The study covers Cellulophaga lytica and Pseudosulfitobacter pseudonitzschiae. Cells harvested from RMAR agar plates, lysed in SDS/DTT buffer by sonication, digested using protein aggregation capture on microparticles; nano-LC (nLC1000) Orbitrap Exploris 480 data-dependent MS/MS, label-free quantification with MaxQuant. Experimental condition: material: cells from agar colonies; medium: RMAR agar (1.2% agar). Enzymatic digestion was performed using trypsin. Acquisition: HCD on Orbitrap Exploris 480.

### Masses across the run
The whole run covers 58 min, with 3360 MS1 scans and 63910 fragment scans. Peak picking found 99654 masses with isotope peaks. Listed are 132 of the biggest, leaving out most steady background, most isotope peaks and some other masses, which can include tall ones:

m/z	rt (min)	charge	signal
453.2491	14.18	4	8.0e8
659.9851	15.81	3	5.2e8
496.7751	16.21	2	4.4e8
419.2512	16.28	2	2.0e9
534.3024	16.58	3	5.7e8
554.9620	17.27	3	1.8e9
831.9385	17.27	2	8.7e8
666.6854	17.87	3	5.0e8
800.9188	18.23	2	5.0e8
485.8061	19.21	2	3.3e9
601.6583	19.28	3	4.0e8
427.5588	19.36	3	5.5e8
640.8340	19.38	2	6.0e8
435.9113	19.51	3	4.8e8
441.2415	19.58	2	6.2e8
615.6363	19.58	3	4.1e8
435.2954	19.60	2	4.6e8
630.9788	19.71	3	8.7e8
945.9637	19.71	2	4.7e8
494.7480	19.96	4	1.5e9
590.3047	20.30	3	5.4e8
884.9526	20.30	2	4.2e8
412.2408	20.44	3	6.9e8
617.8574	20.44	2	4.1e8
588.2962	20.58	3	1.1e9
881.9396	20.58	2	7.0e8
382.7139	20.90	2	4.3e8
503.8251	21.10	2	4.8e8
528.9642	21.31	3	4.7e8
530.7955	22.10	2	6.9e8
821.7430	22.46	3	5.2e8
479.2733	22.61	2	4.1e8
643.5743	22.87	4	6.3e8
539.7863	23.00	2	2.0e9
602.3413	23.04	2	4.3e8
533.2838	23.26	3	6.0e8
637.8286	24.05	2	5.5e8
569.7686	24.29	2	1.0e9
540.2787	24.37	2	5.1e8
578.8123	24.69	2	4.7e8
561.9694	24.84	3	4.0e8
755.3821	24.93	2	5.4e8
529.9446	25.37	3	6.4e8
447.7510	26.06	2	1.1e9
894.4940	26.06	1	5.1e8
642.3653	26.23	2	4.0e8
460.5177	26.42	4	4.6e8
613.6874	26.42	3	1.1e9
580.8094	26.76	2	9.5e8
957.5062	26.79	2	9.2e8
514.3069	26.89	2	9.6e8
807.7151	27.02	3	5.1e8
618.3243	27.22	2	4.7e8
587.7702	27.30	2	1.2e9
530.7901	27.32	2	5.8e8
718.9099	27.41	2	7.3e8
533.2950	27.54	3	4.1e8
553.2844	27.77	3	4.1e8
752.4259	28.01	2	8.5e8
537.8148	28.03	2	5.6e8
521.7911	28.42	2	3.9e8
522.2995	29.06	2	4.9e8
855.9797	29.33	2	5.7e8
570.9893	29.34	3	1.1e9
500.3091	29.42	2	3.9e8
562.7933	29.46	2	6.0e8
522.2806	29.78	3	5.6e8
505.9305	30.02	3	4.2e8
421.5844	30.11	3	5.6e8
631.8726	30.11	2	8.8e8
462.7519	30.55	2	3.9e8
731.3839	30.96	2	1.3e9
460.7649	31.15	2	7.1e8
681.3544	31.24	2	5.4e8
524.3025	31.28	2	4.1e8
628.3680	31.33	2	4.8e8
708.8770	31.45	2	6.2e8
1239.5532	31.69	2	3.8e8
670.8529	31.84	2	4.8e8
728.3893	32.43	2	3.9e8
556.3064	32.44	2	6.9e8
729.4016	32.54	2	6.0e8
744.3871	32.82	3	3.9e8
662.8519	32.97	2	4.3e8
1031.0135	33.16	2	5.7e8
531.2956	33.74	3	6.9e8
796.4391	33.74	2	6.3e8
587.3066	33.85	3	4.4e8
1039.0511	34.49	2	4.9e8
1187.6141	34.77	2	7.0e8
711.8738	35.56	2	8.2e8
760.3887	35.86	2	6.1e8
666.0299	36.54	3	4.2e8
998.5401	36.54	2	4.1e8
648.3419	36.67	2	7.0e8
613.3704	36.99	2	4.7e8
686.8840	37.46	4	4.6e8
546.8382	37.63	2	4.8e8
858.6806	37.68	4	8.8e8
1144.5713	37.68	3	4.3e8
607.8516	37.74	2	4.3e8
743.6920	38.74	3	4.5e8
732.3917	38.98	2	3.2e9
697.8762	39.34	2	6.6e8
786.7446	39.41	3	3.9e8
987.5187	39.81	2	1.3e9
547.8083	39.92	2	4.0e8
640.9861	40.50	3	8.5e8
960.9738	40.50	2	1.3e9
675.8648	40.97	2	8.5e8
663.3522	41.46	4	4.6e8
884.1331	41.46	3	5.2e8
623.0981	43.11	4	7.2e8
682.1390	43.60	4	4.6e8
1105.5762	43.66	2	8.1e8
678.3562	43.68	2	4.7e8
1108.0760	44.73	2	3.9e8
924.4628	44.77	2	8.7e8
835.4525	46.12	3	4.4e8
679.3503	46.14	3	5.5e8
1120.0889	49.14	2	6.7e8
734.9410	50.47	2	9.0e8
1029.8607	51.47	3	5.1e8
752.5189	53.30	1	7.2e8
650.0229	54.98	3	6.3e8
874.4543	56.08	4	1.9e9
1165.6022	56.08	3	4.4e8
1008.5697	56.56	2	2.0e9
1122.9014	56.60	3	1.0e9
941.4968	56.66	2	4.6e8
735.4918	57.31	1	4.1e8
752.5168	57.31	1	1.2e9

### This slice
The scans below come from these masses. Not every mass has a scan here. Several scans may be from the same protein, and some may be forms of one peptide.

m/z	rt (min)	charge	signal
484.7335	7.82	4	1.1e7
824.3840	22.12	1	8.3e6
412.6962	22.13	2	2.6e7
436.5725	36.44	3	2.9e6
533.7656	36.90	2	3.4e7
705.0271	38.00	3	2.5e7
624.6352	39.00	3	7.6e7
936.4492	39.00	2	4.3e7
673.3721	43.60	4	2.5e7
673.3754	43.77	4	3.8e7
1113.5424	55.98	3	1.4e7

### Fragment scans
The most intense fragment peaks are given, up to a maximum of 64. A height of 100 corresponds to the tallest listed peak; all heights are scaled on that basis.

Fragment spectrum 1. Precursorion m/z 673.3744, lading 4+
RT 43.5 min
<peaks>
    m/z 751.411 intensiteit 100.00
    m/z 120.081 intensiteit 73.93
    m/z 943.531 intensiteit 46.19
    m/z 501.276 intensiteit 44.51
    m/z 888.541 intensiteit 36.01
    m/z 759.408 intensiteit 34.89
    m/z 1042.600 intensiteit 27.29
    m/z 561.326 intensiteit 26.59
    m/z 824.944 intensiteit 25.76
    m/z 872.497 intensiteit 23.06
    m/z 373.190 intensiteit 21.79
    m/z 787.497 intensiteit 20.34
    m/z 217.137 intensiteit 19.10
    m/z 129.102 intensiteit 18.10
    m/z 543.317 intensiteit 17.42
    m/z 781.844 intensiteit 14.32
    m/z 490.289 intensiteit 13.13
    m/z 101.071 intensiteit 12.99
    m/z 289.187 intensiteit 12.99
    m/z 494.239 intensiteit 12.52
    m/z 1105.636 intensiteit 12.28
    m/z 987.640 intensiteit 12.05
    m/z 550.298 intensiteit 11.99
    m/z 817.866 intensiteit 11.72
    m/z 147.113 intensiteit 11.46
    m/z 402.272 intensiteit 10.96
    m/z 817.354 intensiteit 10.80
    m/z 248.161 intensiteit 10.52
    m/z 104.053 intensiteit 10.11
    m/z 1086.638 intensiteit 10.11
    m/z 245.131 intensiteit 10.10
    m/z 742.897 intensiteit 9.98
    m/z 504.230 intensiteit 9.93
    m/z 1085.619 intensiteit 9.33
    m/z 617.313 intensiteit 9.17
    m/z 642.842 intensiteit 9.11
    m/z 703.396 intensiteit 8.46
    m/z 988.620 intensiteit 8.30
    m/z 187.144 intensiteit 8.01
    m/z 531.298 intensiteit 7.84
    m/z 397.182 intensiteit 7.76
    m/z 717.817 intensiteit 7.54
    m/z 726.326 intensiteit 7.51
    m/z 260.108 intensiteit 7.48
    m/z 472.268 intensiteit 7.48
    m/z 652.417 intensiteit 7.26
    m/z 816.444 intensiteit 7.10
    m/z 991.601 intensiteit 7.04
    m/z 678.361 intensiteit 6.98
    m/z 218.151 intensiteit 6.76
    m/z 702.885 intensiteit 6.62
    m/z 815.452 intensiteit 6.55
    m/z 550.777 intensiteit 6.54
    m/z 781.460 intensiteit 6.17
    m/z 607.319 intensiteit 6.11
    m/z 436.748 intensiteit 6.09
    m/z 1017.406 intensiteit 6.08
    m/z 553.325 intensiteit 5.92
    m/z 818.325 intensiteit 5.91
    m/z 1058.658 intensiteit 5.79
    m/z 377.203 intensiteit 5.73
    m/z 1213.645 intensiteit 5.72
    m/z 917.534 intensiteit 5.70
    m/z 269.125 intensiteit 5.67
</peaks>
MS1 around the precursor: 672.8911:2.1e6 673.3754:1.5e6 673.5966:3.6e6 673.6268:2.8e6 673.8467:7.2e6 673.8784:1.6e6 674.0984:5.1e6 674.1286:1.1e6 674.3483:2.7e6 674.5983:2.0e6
Fragment assignments:
ion	m/z
y1	147.113
y2	218.151
y3	289.187
y4	402.272
y6	652.417
y7	781.460
y9	991.601
y11	1105.636
y11++	553.325
y14++	702.885
y15++	751.411
y15+++	501.276
y16++	824.944
y16+++	550.298
b5	531.298
b7	759.408
b8	872.497
b8++	436.748
b9	943.531
b9++	472.268
b10	1042.600
y1-H2O	129.102
y15-NH3++	742.897
internal PGN	269.125
internal PGNQ	397.182
imm. Q	101.071
imm. M	104.053
imm. F	120.081
Interpretation: KMSALLDLAVFPGNQGGPLEHIIAAK
How sure: almost certain
Next best: -
Source protein: Serine hydroxymethyltransferase (glyA, F0R9X8)
Further peaks fit a co-eluting peptide: MLQMLGDSKEDADQAAVTILALETK/4 at m/z 673.60, with b2 245.131, y2 248.161, b3 373.190, y3 377.203, y4 490.289, b4 504.230, y5 561.326, b5 617.313, y7 787.497, y8 888.541

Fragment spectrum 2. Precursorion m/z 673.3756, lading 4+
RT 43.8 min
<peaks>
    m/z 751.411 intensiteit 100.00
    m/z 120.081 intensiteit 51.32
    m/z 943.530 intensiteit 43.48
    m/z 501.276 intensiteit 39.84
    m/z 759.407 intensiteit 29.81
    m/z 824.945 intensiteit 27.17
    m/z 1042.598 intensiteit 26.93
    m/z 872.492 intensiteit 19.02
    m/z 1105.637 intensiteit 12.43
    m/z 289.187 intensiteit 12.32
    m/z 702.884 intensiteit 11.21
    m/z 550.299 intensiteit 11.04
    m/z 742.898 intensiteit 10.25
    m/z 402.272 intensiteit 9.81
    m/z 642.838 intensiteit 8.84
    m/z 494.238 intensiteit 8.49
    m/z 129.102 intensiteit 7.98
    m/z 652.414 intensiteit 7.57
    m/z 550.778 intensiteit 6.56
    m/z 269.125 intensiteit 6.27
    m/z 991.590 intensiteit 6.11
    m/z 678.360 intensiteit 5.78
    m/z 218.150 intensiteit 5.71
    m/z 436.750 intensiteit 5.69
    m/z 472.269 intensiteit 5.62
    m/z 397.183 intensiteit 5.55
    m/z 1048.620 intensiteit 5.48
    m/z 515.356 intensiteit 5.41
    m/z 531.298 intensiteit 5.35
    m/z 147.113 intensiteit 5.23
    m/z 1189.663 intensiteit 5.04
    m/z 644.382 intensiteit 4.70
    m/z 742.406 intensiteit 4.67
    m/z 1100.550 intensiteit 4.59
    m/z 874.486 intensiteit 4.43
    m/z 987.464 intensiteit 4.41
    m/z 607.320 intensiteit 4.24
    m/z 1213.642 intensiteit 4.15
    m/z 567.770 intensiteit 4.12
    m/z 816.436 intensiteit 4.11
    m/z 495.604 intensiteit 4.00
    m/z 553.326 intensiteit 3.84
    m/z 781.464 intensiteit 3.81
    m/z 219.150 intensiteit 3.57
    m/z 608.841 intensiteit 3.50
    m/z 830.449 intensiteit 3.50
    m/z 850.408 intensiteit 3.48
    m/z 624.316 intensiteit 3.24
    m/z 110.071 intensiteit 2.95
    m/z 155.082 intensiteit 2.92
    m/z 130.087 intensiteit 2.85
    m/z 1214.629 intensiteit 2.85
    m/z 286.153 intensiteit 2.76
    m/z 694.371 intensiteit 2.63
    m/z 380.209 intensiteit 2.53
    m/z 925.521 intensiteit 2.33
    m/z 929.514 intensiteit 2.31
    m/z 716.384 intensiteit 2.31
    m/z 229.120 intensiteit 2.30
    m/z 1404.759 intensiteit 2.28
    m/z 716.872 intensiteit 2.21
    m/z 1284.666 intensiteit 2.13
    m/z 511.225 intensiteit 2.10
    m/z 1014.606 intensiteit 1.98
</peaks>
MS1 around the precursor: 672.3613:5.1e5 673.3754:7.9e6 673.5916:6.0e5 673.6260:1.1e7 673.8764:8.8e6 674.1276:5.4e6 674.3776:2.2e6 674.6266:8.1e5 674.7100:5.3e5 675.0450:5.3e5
The same precursor as scan 1 and at about the same time. The peaks in common include that scan's y9, y11, y11++, y14++, y15++, y15+++, y16++ and y16+++.
Fragment assignments:
ion	m/z
y1	147.113
y2	218.150
y3	289.187
y4	402.272
y5	515.356
y6	652.414
y7	781.464
y9	991.590
y10	1048.620
y11	1105.637
y11++	553.326
y14	1404.759
y14++	702.884
y15++	751.411
y15+++	501.276
y16++	824.945
y16+++	550.299
y17++	874.486
b5	531.298
b6	644.382
b7	759.407
b7++	380.209
b8	872.492
b8++	436.750
b9	943.530
b9++	472.269
b10	1042.598
b11	1189.663
y1-H2O	129.102
y1-NH3	130.087
y12-NH3++	608.841
y14-NH3++	694.371
y15-H2O++	742.406
y15-NH3++	742.898
y16-NH3++	816.436
b9-H2O	925.521
a10	1014.606
internal PG	155.082
internal LD	229.120
internal PGN	269.125
internal PGNQ	397.183
internal PGNQGG	511.225
imm. H	110.071
imm. F	120.081
Interpretation: KMSALLDLAVFPGNQGGPLEHIIAAK
How sure: almost certain
Next best: -
Source protein: Serine hydroxymethyltransferase (glyA, F0R9X8)

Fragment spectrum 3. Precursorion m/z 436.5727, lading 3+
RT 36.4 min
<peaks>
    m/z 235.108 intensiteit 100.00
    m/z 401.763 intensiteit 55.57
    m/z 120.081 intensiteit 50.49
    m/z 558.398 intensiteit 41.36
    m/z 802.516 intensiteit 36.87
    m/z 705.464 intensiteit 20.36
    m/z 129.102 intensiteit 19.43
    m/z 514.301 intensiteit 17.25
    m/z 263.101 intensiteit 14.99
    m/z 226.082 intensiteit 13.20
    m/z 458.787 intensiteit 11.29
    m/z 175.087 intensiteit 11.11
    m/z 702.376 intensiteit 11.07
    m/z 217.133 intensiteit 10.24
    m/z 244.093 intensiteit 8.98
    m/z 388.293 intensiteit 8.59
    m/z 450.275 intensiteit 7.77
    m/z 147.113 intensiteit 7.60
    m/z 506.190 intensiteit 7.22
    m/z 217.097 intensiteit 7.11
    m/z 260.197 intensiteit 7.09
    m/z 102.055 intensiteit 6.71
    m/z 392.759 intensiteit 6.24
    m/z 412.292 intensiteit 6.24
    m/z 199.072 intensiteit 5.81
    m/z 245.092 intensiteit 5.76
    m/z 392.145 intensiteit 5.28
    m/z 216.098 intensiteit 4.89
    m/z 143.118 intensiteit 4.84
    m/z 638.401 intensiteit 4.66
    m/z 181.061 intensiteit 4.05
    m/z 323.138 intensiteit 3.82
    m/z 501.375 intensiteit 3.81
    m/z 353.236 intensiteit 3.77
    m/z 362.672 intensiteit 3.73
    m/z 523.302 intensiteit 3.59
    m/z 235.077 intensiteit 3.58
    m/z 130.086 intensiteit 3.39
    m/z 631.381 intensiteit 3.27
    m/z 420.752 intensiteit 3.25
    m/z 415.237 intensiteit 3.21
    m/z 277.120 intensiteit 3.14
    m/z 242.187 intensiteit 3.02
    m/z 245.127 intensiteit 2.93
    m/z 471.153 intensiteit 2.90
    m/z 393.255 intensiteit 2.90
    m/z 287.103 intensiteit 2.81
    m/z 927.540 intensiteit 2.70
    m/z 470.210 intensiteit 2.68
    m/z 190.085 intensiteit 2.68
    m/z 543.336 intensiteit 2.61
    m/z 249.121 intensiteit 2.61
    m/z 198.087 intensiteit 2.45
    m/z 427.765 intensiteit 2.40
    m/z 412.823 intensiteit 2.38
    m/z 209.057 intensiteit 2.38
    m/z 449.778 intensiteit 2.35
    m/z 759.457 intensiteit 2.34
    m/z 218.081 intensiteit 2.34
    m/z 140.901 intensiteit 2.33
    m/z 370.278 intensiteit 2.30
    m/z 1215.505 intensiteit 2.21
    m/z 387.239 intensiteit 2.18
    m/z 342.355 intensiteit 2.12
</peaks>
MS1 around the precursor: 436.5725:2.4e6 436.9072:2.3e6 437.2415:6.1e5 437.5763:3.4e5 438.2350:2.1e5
Fragment assignments:
ion	m/z
y1	147.113
y2	260.197
y3	388.293
y4	501.375
y5	558.398
y6	705.464
y6++	353.236
y7	802.516
y7++	401.763
y8++	458.787
y9++	523.302
b2	263.101
b3	392.145
b4	506.190
y1-H2O	129.102
y1-NH3	130.086
y2-H2O	242.187
y7-NH3++	393.255
y8-NH3++	450.275
y9-H2O++	514.301
b2-H2O	245.092
a2	235.108
internal EN-CO	216.098
internal PF-CO	217.133
internal EN-H2O	226.082
internal EN	244.093
internal PF	245.127
internal FE-CO	249.121
internal FE	277.120
internal GIKL	412.292
internal PFGI	415.237
imm. E	102.055
imm. F	120.081
Interpretation: DFENPFGIKLK
How sure: almost certain
Next best: -
Source protein: Serine hydroxymethyltransferase (glyA, F0R9X8)

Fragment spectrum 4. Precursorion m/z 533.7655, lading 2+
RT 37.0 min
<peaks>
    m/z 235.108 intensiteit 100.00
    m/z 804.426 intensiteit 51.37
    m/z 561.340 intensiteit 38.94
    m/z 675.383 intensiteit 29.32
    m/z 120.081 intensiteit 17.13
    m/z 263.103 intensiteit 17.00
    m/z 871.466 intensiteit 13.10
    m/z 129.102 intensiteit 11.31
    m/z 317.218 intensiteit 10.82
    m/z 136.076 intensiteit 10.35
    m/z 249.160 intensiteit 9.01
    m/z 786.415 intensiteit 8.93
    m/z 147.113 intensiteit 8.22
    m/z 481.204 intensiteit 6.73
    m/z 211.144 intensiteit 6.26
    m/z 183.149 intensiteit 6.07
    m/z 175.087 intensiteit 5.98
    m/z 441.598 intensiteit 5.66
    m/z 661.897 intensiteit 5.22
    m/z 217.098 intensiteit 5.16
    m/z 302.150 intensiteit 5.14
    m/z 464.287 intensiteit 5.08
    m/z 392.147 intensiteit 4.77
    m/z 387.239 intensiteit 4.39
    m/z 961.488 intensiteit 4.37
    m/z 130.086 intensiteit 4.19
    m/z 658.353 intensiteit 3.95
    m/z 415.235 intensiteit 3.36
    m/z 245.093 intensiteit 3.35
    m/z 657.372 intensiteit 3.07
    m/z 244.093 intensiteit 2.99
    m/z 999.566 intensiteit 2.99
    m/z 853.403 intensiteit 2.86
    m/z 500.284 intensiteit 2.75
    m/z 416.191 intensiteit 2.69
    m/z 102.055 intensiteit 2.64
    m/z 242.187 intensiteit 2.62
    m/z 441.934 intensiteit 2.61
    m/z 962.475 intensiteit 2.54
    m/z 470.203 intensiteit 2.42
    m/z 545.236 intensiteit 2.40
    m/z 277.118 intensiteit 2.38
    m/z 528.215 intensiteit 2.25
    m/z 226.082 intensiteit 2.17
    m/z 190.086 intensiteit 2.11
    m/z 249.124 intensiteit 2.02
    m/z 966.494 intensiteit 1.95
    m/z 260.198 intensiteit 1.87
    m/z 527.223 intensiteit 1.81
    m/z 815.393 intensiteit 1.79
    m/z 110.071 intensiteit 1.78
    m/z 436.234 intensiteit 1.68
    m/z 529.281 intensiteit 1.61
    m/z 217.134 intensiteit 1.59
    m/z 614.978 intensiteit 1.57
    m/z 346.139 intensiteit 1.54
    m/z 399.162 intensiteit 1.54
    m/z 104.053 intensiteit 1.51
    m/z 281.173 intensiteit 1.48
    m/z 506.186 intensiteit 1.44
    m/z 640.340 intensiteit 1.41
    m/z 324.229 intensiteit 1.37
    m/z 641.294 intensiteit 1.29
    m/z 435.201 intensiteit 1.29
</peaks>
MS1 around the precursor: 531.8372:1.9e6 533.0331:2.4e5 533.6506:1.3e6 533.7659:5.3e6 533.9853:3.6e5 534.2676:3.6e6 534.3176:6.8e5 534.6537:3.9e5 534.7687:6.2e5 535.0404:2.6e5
Relative to scan 3, this peptide measures about 241.18 Da lighter. The peaks in common include that scan's b2, b3, b4, y1 and y2. Shifted by that mass, divided by the ion's charge: that scan's y5 to 317.218 (y3 here), y6 to 464.287 (y4 here), y7 to 561.340 (y5 here), y7++ to 281.173 (y5++ here).
Fragment assignments:
ion	m/z
y1	147.113
y2	260.198
y3	317.218
y4	464.287
y5	561.340
y5++	281.173
y6	675.383
y7	804.426
b2	263.103
b3	392.147
b4	506.186
y1-H2O	129.102
y1-NH3	130.086
y2-H2O	242.187
y6-NH3	658.353
y7-H2O	786.415
b2-H2O	245.093
a2	235.108
internal EN-H2O	226.082
internal EN	244.093
internal FE-CO	249.124
internal FE	277.118
internal PFG	302.150
internal PFGI	415.235
internal NPFG	416.191
imm. E	102.055
imm. F	120.081
Interpretation: DFENPFGIK
How sure: almost certain
Next best: -
Source protein: Serine hydroxymethyltransferase (glyA, F0R9X8)

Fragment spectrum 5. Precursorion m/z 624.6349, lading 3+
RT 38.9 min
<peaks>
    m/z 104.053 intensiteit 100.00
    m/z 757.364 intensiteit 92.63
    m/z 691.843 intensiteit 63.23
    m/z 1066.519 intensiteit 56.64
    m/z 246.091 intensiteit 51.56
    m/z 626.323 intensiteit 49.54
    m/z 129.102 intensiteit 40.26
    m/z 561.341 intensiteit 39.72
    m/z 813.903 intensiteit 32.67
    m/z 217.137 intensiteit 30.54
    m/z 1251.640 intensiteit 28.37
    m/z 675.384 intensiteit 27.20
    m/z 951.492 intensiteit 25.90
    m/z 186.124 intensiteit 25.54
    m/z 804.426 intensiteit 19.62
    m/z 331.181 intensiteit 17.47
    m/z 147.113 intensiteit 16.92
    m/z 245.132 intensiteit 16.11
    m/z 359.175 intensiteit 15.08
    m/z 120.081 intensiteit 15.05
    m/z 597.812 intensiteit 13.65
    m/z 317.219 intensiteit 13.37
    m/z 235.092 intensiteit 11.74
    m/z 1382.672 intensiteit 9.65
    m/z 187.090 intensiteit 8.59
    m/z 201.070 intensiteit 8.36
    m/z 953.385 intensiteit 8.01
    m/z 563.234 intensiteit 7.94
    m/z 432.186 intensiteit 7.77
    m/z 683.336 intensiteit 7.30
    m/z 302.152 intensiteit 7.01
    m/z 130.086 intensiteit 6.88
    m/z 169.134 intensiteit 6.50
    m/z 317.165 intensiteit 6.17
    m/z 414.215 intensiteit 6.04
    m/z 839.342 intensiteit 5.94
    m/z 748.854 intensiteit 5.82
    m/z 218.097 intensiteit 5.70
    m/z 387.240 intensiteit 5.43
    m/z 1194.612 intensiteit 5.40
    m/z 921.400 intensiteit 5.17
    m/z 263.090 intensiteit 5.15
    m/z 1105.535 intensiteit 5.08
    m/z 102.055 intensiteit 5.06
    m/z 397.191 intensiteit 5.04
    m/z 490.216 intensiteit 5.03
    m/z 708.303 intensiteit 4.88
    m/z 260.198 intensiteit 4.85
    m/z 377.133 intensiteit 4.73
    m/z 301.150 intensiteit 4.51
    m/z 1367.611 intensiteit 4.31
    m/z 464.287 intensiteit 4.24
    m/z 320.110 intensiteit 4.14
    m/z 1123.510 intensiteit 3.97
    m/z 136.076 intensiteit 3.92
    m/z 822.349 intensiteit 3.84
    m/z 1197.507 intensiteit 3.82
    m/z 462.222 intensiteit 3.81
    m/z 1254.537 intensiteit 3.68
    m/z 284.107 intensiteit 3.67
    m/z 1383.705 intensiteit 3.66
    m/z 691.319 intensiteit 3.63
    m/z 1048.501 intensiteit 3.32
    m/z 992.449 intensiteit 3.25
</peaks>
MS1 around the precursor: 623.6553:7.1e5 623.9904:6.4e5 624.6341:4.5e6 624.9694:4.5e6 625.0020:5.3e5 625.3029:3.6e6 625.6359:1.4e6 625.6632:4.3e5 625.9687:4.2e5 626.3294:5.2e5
Against scan 4, the neutral mass is about 805.37 Da heavier. Shared peaks include scan 4's y1, y2, y3, y4, y5, y6 and y7. Moved by the same mass: that scan's b3 to 1197.507 (b11 here).
Fragment assignments:
ion	m/z
y1	147.113
y2	260.198
y3	317.219
y4	464.287
y5	561.341
y6	675.384
y7	804.426
y8	951.492
y9	1066.519
y10	1194.612
y10++	597.812
y11	1251.640
y11++	626.323
y12	1382.672
y12++	691.843
y13++	757.364
y14++	813.903
b3	246.091
b4	359.175
b5	490.216
b9	921.400
b11	1197.507
y1-H2O	129.102
y1-NH3	130.086
y9-H2O	1048.501
y12-NH3++	683.336
y13-NH3++	748.854
a3	218.097
a4	331.181
a5	462.222
internal GK	186.124
internal MI-CO	217.137
internal MM-CO	235.092
internal MI	245.132
internal MM	263.090
internal GKD	301.150
internal GMI	302.152
internal MGK	317.165
internal MMG	320.110
imm. E	102.055
imm. M	104.053
imm. F	120.081
Interpretation: GGMIMMGKDFENPFGIK
How sure: almost certain
Next best: -
Source protein: Serine hydroxymethyltransferase (glyA, F0R9X8)

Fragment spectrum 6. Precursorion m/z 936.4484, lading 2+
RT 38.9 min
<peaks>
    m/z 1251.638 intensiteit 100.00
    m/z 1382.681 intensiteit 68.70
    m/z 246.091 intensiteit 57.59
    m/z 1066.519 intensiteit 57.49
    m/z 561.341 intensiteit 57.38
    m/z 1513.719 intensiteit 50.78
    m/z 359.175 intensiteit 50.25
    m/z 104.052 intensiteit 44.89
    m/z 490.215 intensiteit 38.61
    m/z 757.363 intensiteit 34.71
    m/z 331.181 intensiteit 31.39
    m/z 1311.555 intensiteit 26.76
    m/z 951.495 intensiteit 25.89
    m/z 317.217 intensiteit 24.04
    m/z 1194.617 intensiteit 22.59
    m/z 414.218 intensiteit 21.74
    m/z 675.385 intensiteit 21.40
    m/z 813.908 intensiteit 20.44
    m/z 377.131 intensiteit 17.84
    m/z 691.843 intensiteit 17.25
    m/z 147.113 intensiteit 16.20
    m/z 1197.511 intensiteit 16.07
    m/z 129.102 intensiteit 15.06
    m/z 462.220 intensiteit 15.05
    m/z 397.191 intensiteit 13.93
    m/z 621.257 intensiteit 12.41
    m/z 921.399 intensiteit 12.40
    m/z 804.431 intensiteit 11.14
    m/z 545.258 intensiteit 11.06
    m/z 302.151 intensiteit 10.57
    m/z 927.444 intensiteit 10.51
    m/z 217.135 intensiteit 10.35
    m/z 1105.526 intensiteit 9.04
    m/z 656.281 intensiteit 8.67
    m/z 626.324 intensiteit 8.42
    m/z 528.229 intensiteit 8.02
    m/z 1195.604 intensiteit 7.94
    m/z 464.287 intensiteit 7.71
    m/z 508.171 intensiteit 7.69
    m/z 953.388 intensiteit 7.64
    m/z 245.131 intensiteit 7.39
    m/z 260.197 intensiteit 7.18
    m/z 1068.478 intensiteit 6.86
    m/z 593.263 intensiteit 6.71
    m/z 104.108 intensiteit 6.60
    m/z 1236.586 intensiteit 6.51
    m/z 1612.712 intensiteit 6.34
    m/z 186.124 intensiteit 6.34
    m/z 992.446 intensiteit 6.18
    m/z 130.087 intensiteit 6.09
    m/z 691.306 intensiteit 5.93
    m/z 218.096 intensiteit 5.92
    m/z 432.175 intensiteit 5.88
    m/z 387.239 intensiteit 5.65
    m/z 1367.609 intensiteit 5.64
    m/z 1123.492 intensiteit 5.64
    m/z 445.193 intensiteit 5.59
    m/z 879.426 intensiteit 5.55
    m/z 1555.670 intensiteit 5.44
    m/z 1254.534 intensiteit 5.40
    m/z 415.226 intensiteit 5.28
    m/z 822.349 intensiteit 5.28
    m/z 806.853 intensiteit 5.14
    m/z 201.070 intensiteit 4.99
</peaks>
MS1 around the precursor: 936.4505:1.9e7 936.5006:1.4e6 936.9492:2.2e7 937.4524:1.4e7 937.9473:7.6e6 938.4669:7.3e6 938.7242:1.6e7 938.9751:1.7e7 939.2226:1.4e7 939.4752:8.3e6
Same neutral mass as scan 5, in a different charge state and at about the same time. Shared peaks include scan 5's y9, y10, y11, y11++, y12, y12++, y13++ and y14++.
Fragment assignments:
ion	m/z
y1	147.113
y2	260.197
y3	317.217
y4	464.287
y5	561.341
y6	675.385
y7	804.431
y8	951.495
y9	1066.519
y10	1194.617
y11	1251.638
y11++	626.324
y12	1382.681
y12++	691.843
y13	1513.719
y13++	757.363
y14++	813.908
y15++	879.426
b3	246.091
b4	359.175
b5	490.215
b6	621.257
b9	921.399
b10	1068.478
b11	1197.511
b12	1311.555
b12++	656.281
b14	1555.670
b15	1612.712
b15++	806.853
y1-H2O	129.102
y1-NH3	130.087
a3	218.096
a4	331.181
a5	462.220
a6	593.263
precursor-H2O++	927.444
internal GK	186.124
internal MI-CO	217.135
internal MI	245.131
internal GMI	302.151
imm. M	104.052
Interpretation: GGMIMMGKDFENPFGIK
How sure: almost certain
Next best: -
Source protein: Serine hydroxymethyltransferase (glyA, F0R9X8)

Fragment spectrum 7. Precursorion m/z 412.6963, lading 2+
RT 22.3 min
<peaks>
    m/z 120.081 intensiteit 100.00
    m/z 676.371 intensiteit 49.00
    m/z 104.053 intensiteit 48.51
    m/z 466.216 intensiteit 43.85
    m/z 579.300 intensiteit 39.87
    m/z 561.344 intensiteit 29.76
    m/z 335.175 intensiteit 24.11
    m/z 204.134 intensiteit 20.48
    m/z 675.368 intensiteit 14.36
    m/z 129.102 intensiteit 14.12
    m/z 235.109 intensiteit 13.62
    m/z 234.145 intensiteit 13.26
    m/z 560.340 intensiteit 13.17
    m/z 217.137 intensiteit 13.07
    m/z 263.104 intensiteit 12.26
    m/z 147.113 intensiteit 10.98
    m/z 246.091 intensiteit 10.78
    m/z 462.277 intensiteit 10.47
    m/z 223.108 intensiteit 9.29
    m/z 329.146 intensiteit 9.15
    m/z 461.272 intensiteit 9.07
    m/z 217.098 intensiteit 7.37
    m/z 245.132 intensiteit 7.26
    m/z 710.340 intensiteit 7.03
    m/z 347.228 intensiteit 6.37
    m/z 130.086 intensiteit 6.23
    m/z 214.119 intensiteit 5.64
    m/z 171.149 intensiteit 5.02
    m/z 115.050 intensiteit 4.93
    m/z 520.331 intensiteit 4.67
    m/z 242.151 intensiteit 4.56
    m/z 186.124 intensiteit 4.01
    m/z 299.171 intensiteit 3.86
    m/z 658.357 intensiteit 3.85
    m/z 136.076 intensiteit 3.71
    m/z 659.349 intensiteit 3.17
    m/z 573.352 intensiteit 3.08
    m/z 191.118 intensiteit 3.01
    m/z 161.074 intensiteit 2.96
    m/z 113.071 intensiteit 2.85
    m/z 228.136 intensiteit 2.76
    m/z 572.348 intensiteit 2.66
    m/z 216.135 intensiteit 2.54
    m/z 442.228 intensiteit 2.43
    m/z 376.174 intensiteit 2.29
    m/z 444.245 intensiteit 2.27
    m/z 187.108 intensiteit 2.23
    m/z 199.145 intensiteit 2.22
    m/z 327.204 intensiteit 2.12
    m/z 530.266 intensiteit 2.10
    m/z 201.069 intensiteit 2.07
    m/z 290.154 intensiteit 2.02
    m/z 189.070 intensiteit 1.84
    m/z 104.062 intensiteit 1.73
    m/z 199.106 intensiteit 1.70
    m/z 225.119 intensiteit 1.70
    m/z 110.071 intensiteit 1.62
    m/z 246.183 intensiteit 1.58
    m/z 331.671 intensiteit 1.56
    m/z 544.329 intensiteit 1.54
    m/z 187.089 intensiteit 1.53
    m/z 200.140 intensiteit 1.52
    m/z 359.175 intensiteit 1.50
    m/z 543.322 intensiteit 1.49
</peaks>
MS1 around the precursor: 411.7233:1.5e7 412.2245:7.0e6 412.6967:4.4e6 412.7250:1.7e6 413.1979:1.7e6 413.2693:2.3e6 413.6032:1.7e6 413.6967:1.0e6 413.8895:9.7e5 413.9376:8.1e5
Compared with scan 6, this peptide measures about 1047.50 Da lighter. Shared peaks include scan 6's b3, b4 and y1. Moved by the same mass, divided by the ion's charge: that scan's y11 to 204.134 (y2 here), y12 to 335.175 (y3 here), y13 to 466.216 (y4 here), y14++ to 290.154 (y5++ here).
Fragment assignments:
ion	m/z
y1	147.113
y2	204.134
y3	335.175
y4	466.216
y5	579.300
y5++	290.154
y6	710.340
b2	115.050
b3	246.091
b4	359.175
y1-H2O	129.102
y1-NH3	130.086
y2-H2O	186.124
y2-NH3	187.108
internal MIM	376.174
imm. M	104.053
Interpretation: GGMIMMGK
How sure: almost certain
Next best: -
Source protein: Serine hydroxymethyltransferase (glyA, F0R9X8)
Further peaks fit a co-eluting peptide: FDVNLSK/2 at m/z 411.72, with y2 234.145, b2 263.104, y3 347.228, y4 461.272, y5 560.340, y6 675.368

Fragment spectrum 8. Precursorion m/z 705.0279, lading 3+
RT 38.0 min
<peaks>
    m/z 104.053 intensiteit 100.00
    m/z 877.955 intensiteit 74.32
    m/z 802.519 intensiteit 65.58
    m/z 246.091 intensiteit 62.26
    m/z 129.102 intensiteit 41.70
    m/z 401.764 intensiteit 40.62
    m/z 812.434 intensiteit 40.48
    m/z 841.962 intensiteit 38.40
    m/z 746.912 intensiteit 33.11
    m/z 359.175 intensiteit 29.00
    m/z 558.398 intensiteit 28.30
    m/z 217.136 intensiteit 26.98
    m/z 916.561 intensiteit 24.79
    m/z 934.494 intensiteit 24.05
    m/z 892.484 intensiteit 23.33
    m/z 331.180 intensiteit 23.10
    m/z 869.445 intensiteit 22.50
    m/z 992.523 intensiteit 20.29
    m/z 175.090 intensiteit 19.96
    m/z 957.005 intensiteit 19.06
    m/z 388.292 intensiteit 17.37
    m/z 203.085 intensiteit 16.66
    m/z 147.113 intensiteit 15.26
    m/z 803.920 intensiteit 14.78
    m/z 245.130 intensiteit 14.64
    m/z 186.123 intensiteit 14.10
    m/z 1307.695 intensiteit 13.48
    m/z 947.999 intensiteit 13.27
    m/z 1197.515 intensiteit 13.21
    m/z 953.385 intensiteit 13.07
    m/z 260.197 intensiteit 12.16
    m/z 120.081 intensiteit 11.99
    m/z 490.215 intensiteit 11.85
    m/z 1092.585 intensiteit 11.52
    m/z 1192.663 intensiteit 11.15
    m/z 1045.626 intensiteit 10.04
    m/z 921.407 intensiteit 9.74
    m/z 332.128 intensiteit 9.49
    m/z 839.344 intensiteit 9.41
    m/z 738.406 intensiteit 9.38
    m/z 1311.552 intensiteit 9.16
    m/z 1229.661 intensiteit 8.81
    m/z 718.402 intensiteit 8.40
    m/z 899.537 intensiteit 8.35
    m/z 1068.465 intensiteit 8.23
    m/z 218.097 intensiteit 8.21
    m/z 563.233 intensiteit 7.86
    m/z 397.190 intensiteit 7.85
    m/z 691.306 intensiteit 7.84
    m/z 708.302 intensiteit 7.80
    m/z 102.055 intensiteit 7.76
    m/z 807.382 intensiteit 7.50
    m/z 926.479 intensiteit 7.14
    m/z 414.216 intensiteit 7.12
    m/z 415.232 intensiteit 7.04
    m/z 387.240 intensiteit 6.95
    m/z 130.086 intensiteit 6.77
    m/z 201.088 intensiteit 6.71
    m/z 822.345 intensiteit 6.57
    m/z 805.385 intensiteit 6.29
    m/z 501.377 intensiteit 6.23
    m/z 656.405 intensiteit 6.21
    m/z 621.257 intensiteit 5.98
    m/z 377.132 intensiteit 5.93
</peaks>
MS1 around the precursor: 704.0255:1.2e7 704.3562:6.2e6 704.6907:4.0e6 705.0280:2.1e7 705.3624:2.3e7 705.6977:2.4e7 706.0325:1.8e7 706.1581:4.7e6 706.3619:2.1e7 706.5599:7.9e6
Against scan 5, the neutral mass is about 241.18 Da heavier. Recurring here: scan 5's b3, b4, b5, b9, b11, y1 and y2. Shifted by that mass: scan 5's y3 to 558.398 (y5 here), y5 to 802.519 (y7 here), y6 to 916.561 (y8 here), y8 to 1192.663 (y10 here), y9 to 1307.695 (y11 here).
Fragment assignments:
ion	m/z
y1	147.113
y2	260.197
y3	388.292
y4	501.377
y5	558.398
y7	802.519
y7++	401.764
y8	916.561
y10	1192.663
y11	1307.695
y12++	718.402
y13++	746.912
y14++	812.434
y15++	877.955
y16++	934.494
b3	246.091
b4	359.175
b5	490.215
b6	621.257
b9	921.407
b10	1068.465
b11	1197.515
b12	1311.552
y1-H2O	129.102
y1-NH3	130.086
y8-NH3	899.537
y13-NH3++	738.406
y14-NH3++	803.920
y15-NH3++	869.445
a3	218.097
a4	331.180
internal GK	186.123
internal MI-CO	217.136
internal MI	245.130
internal PFGI	415.232
imm. E	102.055
imm. M	104.053
imm. F	120.081
Interpretation: GGMIMMGKDFENPFGIKLK
How sure: almost certain
Next best: -
Source protein: Serine hydroxymethyltransferase (glyA, F0R9X8)

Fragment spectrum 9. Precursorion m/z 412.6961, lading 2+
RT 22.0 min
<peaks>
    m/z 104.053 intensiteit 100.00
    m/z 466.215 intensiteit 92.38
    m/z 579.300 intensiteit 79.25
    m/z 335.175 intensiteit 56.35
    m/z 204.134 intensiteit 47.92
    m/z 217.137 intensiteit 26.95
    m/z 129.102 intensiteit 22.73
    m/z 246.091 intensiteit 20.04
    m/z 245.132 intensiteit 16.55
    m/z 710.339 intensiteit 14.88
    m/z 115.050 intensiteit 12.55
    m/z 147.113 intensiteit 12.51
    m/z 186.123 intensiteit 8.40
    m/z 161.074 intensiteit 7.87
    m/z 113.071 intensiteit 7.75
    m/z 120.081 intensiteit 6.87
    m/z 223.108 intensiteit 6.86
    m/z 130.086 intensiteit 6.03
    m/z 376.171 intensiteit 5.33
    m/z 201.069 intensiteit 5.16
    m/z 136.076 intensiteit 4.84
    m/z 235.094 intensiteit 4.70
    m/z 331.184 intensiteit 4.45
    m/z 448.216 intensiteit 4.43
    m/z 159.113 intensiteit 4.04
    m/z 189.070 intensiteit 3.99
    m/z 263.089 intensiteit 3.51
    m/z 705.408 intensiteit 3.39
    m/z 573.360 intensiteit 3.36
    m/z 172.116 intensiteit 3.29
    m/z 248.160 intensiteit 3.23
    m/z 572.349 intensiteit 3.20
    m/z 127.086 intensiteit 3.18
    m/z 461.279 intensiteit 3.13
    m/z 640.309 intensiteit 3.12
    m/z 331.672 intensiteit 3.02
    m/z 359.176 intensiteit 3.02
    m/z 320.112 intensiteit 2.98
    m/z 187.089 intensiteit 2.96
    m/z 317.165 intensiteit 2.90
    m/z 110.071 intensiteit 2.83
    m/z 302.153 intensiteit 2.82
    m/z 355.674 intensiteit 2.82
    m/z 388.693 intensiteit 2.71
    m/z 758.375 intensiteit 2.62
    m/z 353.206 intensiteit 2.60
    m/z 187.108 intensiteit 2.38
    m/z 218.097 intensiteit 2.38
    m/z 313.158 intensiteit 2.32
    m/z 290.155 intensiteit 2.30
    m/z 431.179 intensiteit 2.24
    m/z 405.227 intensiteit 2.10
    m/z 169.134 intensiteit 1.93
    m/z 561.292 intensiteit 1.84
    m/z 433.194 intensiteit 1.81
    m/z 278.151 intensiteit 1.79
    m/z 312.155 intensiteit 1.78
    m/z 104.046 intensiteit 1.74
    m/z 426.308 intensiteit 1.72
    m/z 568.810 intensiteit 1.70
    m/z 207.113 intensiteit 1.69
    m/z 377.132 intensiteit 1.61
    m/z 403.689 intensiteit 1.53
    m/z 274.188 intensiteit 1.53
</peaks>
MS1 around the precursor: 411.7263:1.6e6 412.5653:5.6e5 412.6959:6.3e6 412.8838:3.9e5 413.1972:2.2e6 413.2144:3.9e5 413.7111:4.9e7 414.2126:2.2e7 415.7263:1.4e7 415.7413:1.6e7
Same precursor as scan 7 and at about the same time. Shared peaks include scan 7's b4, y1, y2, y3, y4, y5, y5++ and y6.
Fragment assignments:
ion	m/z
y1	147.113
y2	204.134
y3	335.175
y4	466.215
y5	579.300
y5++	290.155
y6	710.339
y6++	355.674
b2	115.050
b3	246.091
b4	359.176
y1-H2O	129.102
y1-NH3	130.086
y2-H2O	186.123
y2-NH3	187.108
y3-H2O	317.165
a3	218.097
precursor-H2O++	403.689
internal GM-CO	161.074
internal GM	189.070
internal MI-CO	217.137
internal MM-CO	235.094
internal MI	245.132
internal MM	263.089
internal GMI	302.153
internal MMG	320.112
internal MIM	376.171
internal GMIM	433.194
imm. M	104.053
Interpretation: GGMIMMGK
How sure: almost certain
Next best: -
Source protein: Serine hydroxymethyltransferase (glyA, F0R9X8)

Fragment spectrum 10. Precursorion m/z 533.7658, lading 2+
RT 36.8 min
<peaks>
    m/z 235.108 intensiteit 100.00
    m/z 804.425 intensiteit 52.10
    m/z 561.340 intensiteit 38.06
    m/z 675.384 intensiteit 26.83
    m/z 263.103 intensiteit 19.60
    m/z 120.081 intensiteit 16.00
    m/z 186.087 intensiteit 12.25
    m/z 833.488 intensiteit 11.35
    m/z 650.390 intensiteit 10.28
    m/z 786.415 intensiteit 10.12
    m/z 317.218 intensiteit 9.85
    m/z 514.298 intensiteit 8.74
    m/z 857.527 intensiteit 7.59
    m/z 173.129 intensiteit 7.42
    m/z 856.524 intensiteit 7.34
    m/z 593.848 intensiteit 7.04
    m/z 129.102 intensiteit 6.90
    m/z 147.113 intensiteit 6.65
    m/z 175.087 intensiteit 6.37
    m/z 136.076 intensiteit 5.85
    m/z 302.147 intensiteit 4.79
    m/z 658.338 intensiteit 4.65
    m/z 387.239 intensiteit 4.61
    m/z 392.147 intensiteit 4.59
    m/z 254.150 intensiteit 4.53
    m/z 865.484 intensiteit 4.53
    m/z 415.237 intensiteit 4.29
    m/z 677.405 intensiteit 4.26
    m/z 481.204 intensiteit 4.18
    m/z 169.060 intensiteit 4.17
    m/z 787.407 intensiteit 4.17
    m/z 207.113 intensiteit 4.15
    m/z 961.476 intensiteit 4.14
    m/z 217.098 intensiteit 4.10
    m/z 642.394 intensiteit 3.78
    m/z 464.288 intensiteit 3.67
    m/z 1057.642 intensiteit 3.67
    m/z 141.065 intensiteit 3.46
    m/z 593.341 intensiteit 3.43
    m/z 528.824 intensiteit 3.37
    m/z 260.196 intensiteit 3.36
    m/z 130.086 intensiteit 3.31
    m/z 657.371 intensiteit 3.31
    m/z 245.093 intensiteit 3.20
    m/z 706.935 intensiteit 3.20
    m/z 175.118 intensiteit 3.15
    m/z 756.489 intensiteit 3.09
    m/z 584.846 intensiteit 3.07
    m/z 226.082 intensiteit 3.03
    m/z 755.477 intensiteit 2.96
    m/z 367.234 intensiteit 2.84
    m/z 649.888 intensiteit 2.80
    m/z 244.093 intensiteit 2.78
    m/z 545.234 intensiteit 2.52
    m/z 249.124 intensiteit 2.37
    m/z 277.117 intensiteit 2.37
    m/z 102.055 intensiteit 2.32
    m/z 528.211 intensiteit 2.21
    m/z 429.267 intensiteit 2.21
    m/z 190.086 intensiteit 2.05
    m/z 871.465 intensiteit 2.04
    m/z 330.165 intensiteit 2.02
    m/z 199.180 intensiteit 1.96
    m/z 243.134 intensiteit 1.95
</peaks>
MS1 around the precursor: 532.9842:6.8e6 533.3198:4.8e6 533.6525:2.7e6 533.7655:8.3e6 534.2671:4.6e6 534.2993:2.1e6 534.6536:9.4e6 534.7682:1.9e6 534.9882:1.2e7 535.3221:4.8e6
The same precursor as scan 4 and at about the same time. The peaks in common include scan 4's b3, y1, y2, y3, y4, y5, y6 and y7.
Fragment assignments:
ion	m/z
y1	147.113
y2	260.196
y3	317.218
y4	464.288
y5	561.340
y6	675.384
y7	804.425
b2	263.103
b3	392.147
y1-H2O	129.102
y1-NH3	130.086
y7-H2O	786.415
b2-H2O	245.093
a2	235.108
internal EN-H2O	226.082
internal EN	244.093
internal FE-CO	249.124
internal FE	277.117
internal PFGI	415.237
imm. E	102.055
imm. F	120.081
Interpretation: DFENPFGIK
How sure: almost certain
Next best: -
Source protein: Serine hydroxymethyltransferase (glyA, F0R9X8)
Further peaks fit a co-eluting peptide: ANILESITLKPLER/3 at m/z 532.99, with y1 175.118, b2 186.087, y4 514.298, y5 642.394, y6 755.477, y7 856.524

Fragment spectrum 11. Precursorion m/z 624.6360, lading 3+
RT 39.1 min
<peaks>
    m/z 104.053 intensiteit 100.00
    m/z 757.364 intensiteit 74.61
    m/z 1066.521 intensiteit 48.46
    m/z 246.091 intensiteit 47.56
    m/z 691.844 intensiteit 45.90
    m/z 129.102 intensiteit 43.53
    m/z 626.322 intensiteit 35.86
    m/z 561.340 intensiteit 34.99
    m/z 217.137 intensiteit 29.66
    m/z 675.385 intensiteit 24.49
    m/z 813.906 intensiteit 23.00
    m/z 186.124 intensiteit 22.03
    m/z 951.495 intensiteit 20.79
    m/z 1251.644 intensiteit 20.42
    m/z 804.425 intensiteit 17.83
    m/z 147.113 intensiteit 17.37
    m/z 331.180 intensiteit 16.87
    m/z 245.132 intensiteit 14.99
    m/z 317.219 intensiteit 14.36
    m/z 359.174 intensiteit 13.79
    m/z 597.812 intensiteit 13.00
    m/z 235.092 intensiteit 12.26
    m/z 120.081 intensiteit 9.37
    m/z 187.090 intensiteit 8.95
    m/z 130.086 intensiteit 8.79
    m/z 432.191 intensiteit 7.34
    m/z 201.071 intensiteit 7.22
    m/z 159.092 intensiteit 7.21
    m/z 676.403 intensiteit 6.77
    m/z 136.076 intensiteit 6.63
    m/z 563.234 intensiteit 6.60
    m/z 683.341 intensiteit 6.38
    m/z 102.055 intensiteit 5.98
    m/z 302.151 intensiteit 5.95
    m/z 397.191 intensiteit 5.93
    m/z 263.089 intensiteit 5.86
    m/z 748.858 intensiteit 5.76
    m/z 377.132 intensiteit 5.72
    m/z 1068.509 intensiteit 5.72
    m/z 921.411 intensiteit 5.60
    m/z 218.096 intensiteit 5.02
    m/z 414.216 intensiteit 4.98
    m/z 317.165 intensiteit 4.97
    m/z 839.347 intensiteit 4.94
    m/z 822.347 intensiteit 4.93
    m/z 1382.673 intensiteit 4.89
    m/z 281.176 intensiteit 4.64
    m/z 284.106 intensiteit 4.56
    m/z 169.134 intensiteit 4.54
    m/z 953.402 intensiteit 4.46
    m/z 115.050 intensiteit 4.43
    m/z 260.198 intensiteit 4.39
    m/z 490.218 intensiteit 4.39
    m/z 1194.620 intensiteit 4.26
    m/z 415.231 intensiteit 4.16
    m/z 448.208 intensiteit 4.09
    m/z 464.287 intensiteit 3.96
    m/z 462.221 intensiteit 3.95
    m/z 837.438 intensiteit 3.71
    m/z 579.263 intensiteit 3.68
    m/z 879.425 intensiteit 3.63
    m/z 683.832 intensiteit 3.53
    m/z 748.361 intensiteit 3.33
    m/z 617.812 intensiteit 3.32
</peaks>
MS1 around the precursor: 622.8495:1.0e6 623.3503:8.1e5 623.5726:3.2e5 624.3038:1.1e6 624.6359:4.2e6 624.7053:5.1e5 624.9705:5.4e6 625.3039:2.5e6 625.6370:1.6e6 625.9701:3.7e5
The same precursor as scan 5 and at about the same time. Recurring here: scan 5's y10, y10++, y11, y11++, y12, y12++, y13++ and y14++.
Fragment assignments:
ion	m/z
y1	147.113
y2	260.198
y3	317.219
y4	464.287
y5	561.340
y5++	281.176
y6	675.385
y7	804.425
y8	951.495
y9	1066.521
y10	1194.620
y10++	597.812
y11	1251.644
y11++	626.322
y12	1382.673
y12++	691.844
y13++	757.364
y14++	813.906
y15++	879.425
b2	115.050
b3	246.091
b4	359.174
b5	490.218
b9	921.411
y1-H2O	129.102
y1-NH3	130.086
y11-NH3++	617.812
y13-H2O++	748.361
y13-NH3++	748.858
a3	218.096
a4	331.180
a5	462.221
internal GK	186.124
internal MI-CO	217.137
internal MM-CO	235.092
internal MI	245.132
internal MM	263.089
internal GMI	302.151
internal MGK	317.165
internal MGKD	432.191
internal MMGK	448.208
imm. E	102.055
imm. M	104.053
imm. F	120.081
Interpretation: GGMIMMGKDFENPFGIK
How sure: almost certain
Next best: -
Source protein: Serine hydroxymethyltransferase (glyA, F0R9X8)

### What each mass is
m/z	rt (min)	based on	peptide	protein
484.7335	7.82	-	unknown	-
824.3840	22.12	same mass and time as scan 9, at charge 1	GGMIMMGK	glyA
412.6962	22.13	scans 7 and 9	GGMIMMGK	glyA
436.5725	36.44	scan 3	DFENPFGIKLK	glyA
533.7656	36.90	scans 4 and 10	DFENPFGIK	glyA
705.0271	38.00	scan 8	GGMIMMGKDFENPFGIKLK	glyA
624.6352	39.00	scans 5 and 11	GGMIMMGKDFENPFGIK	glyA
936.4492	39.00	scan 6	GGMIMMGKDFENPFGIK	glyA
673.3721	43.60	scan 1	KMSALLDLAVFPGNQGGPLEHIIAAK	glyA
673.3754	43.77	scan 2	KMSALLDLAVFPGNQGGPLEHIIAAK	glyA
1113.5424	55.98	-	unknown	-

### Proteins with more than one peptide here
- Scans 1, 2, 3, 4, 5, 6, 7, 8, 9, 10 and 11: 6 peptides of Serine hydroxymethyltransferase (glyA, F0R9X8). These scans cover residues 229-247 and 253-278 of its 423 residues.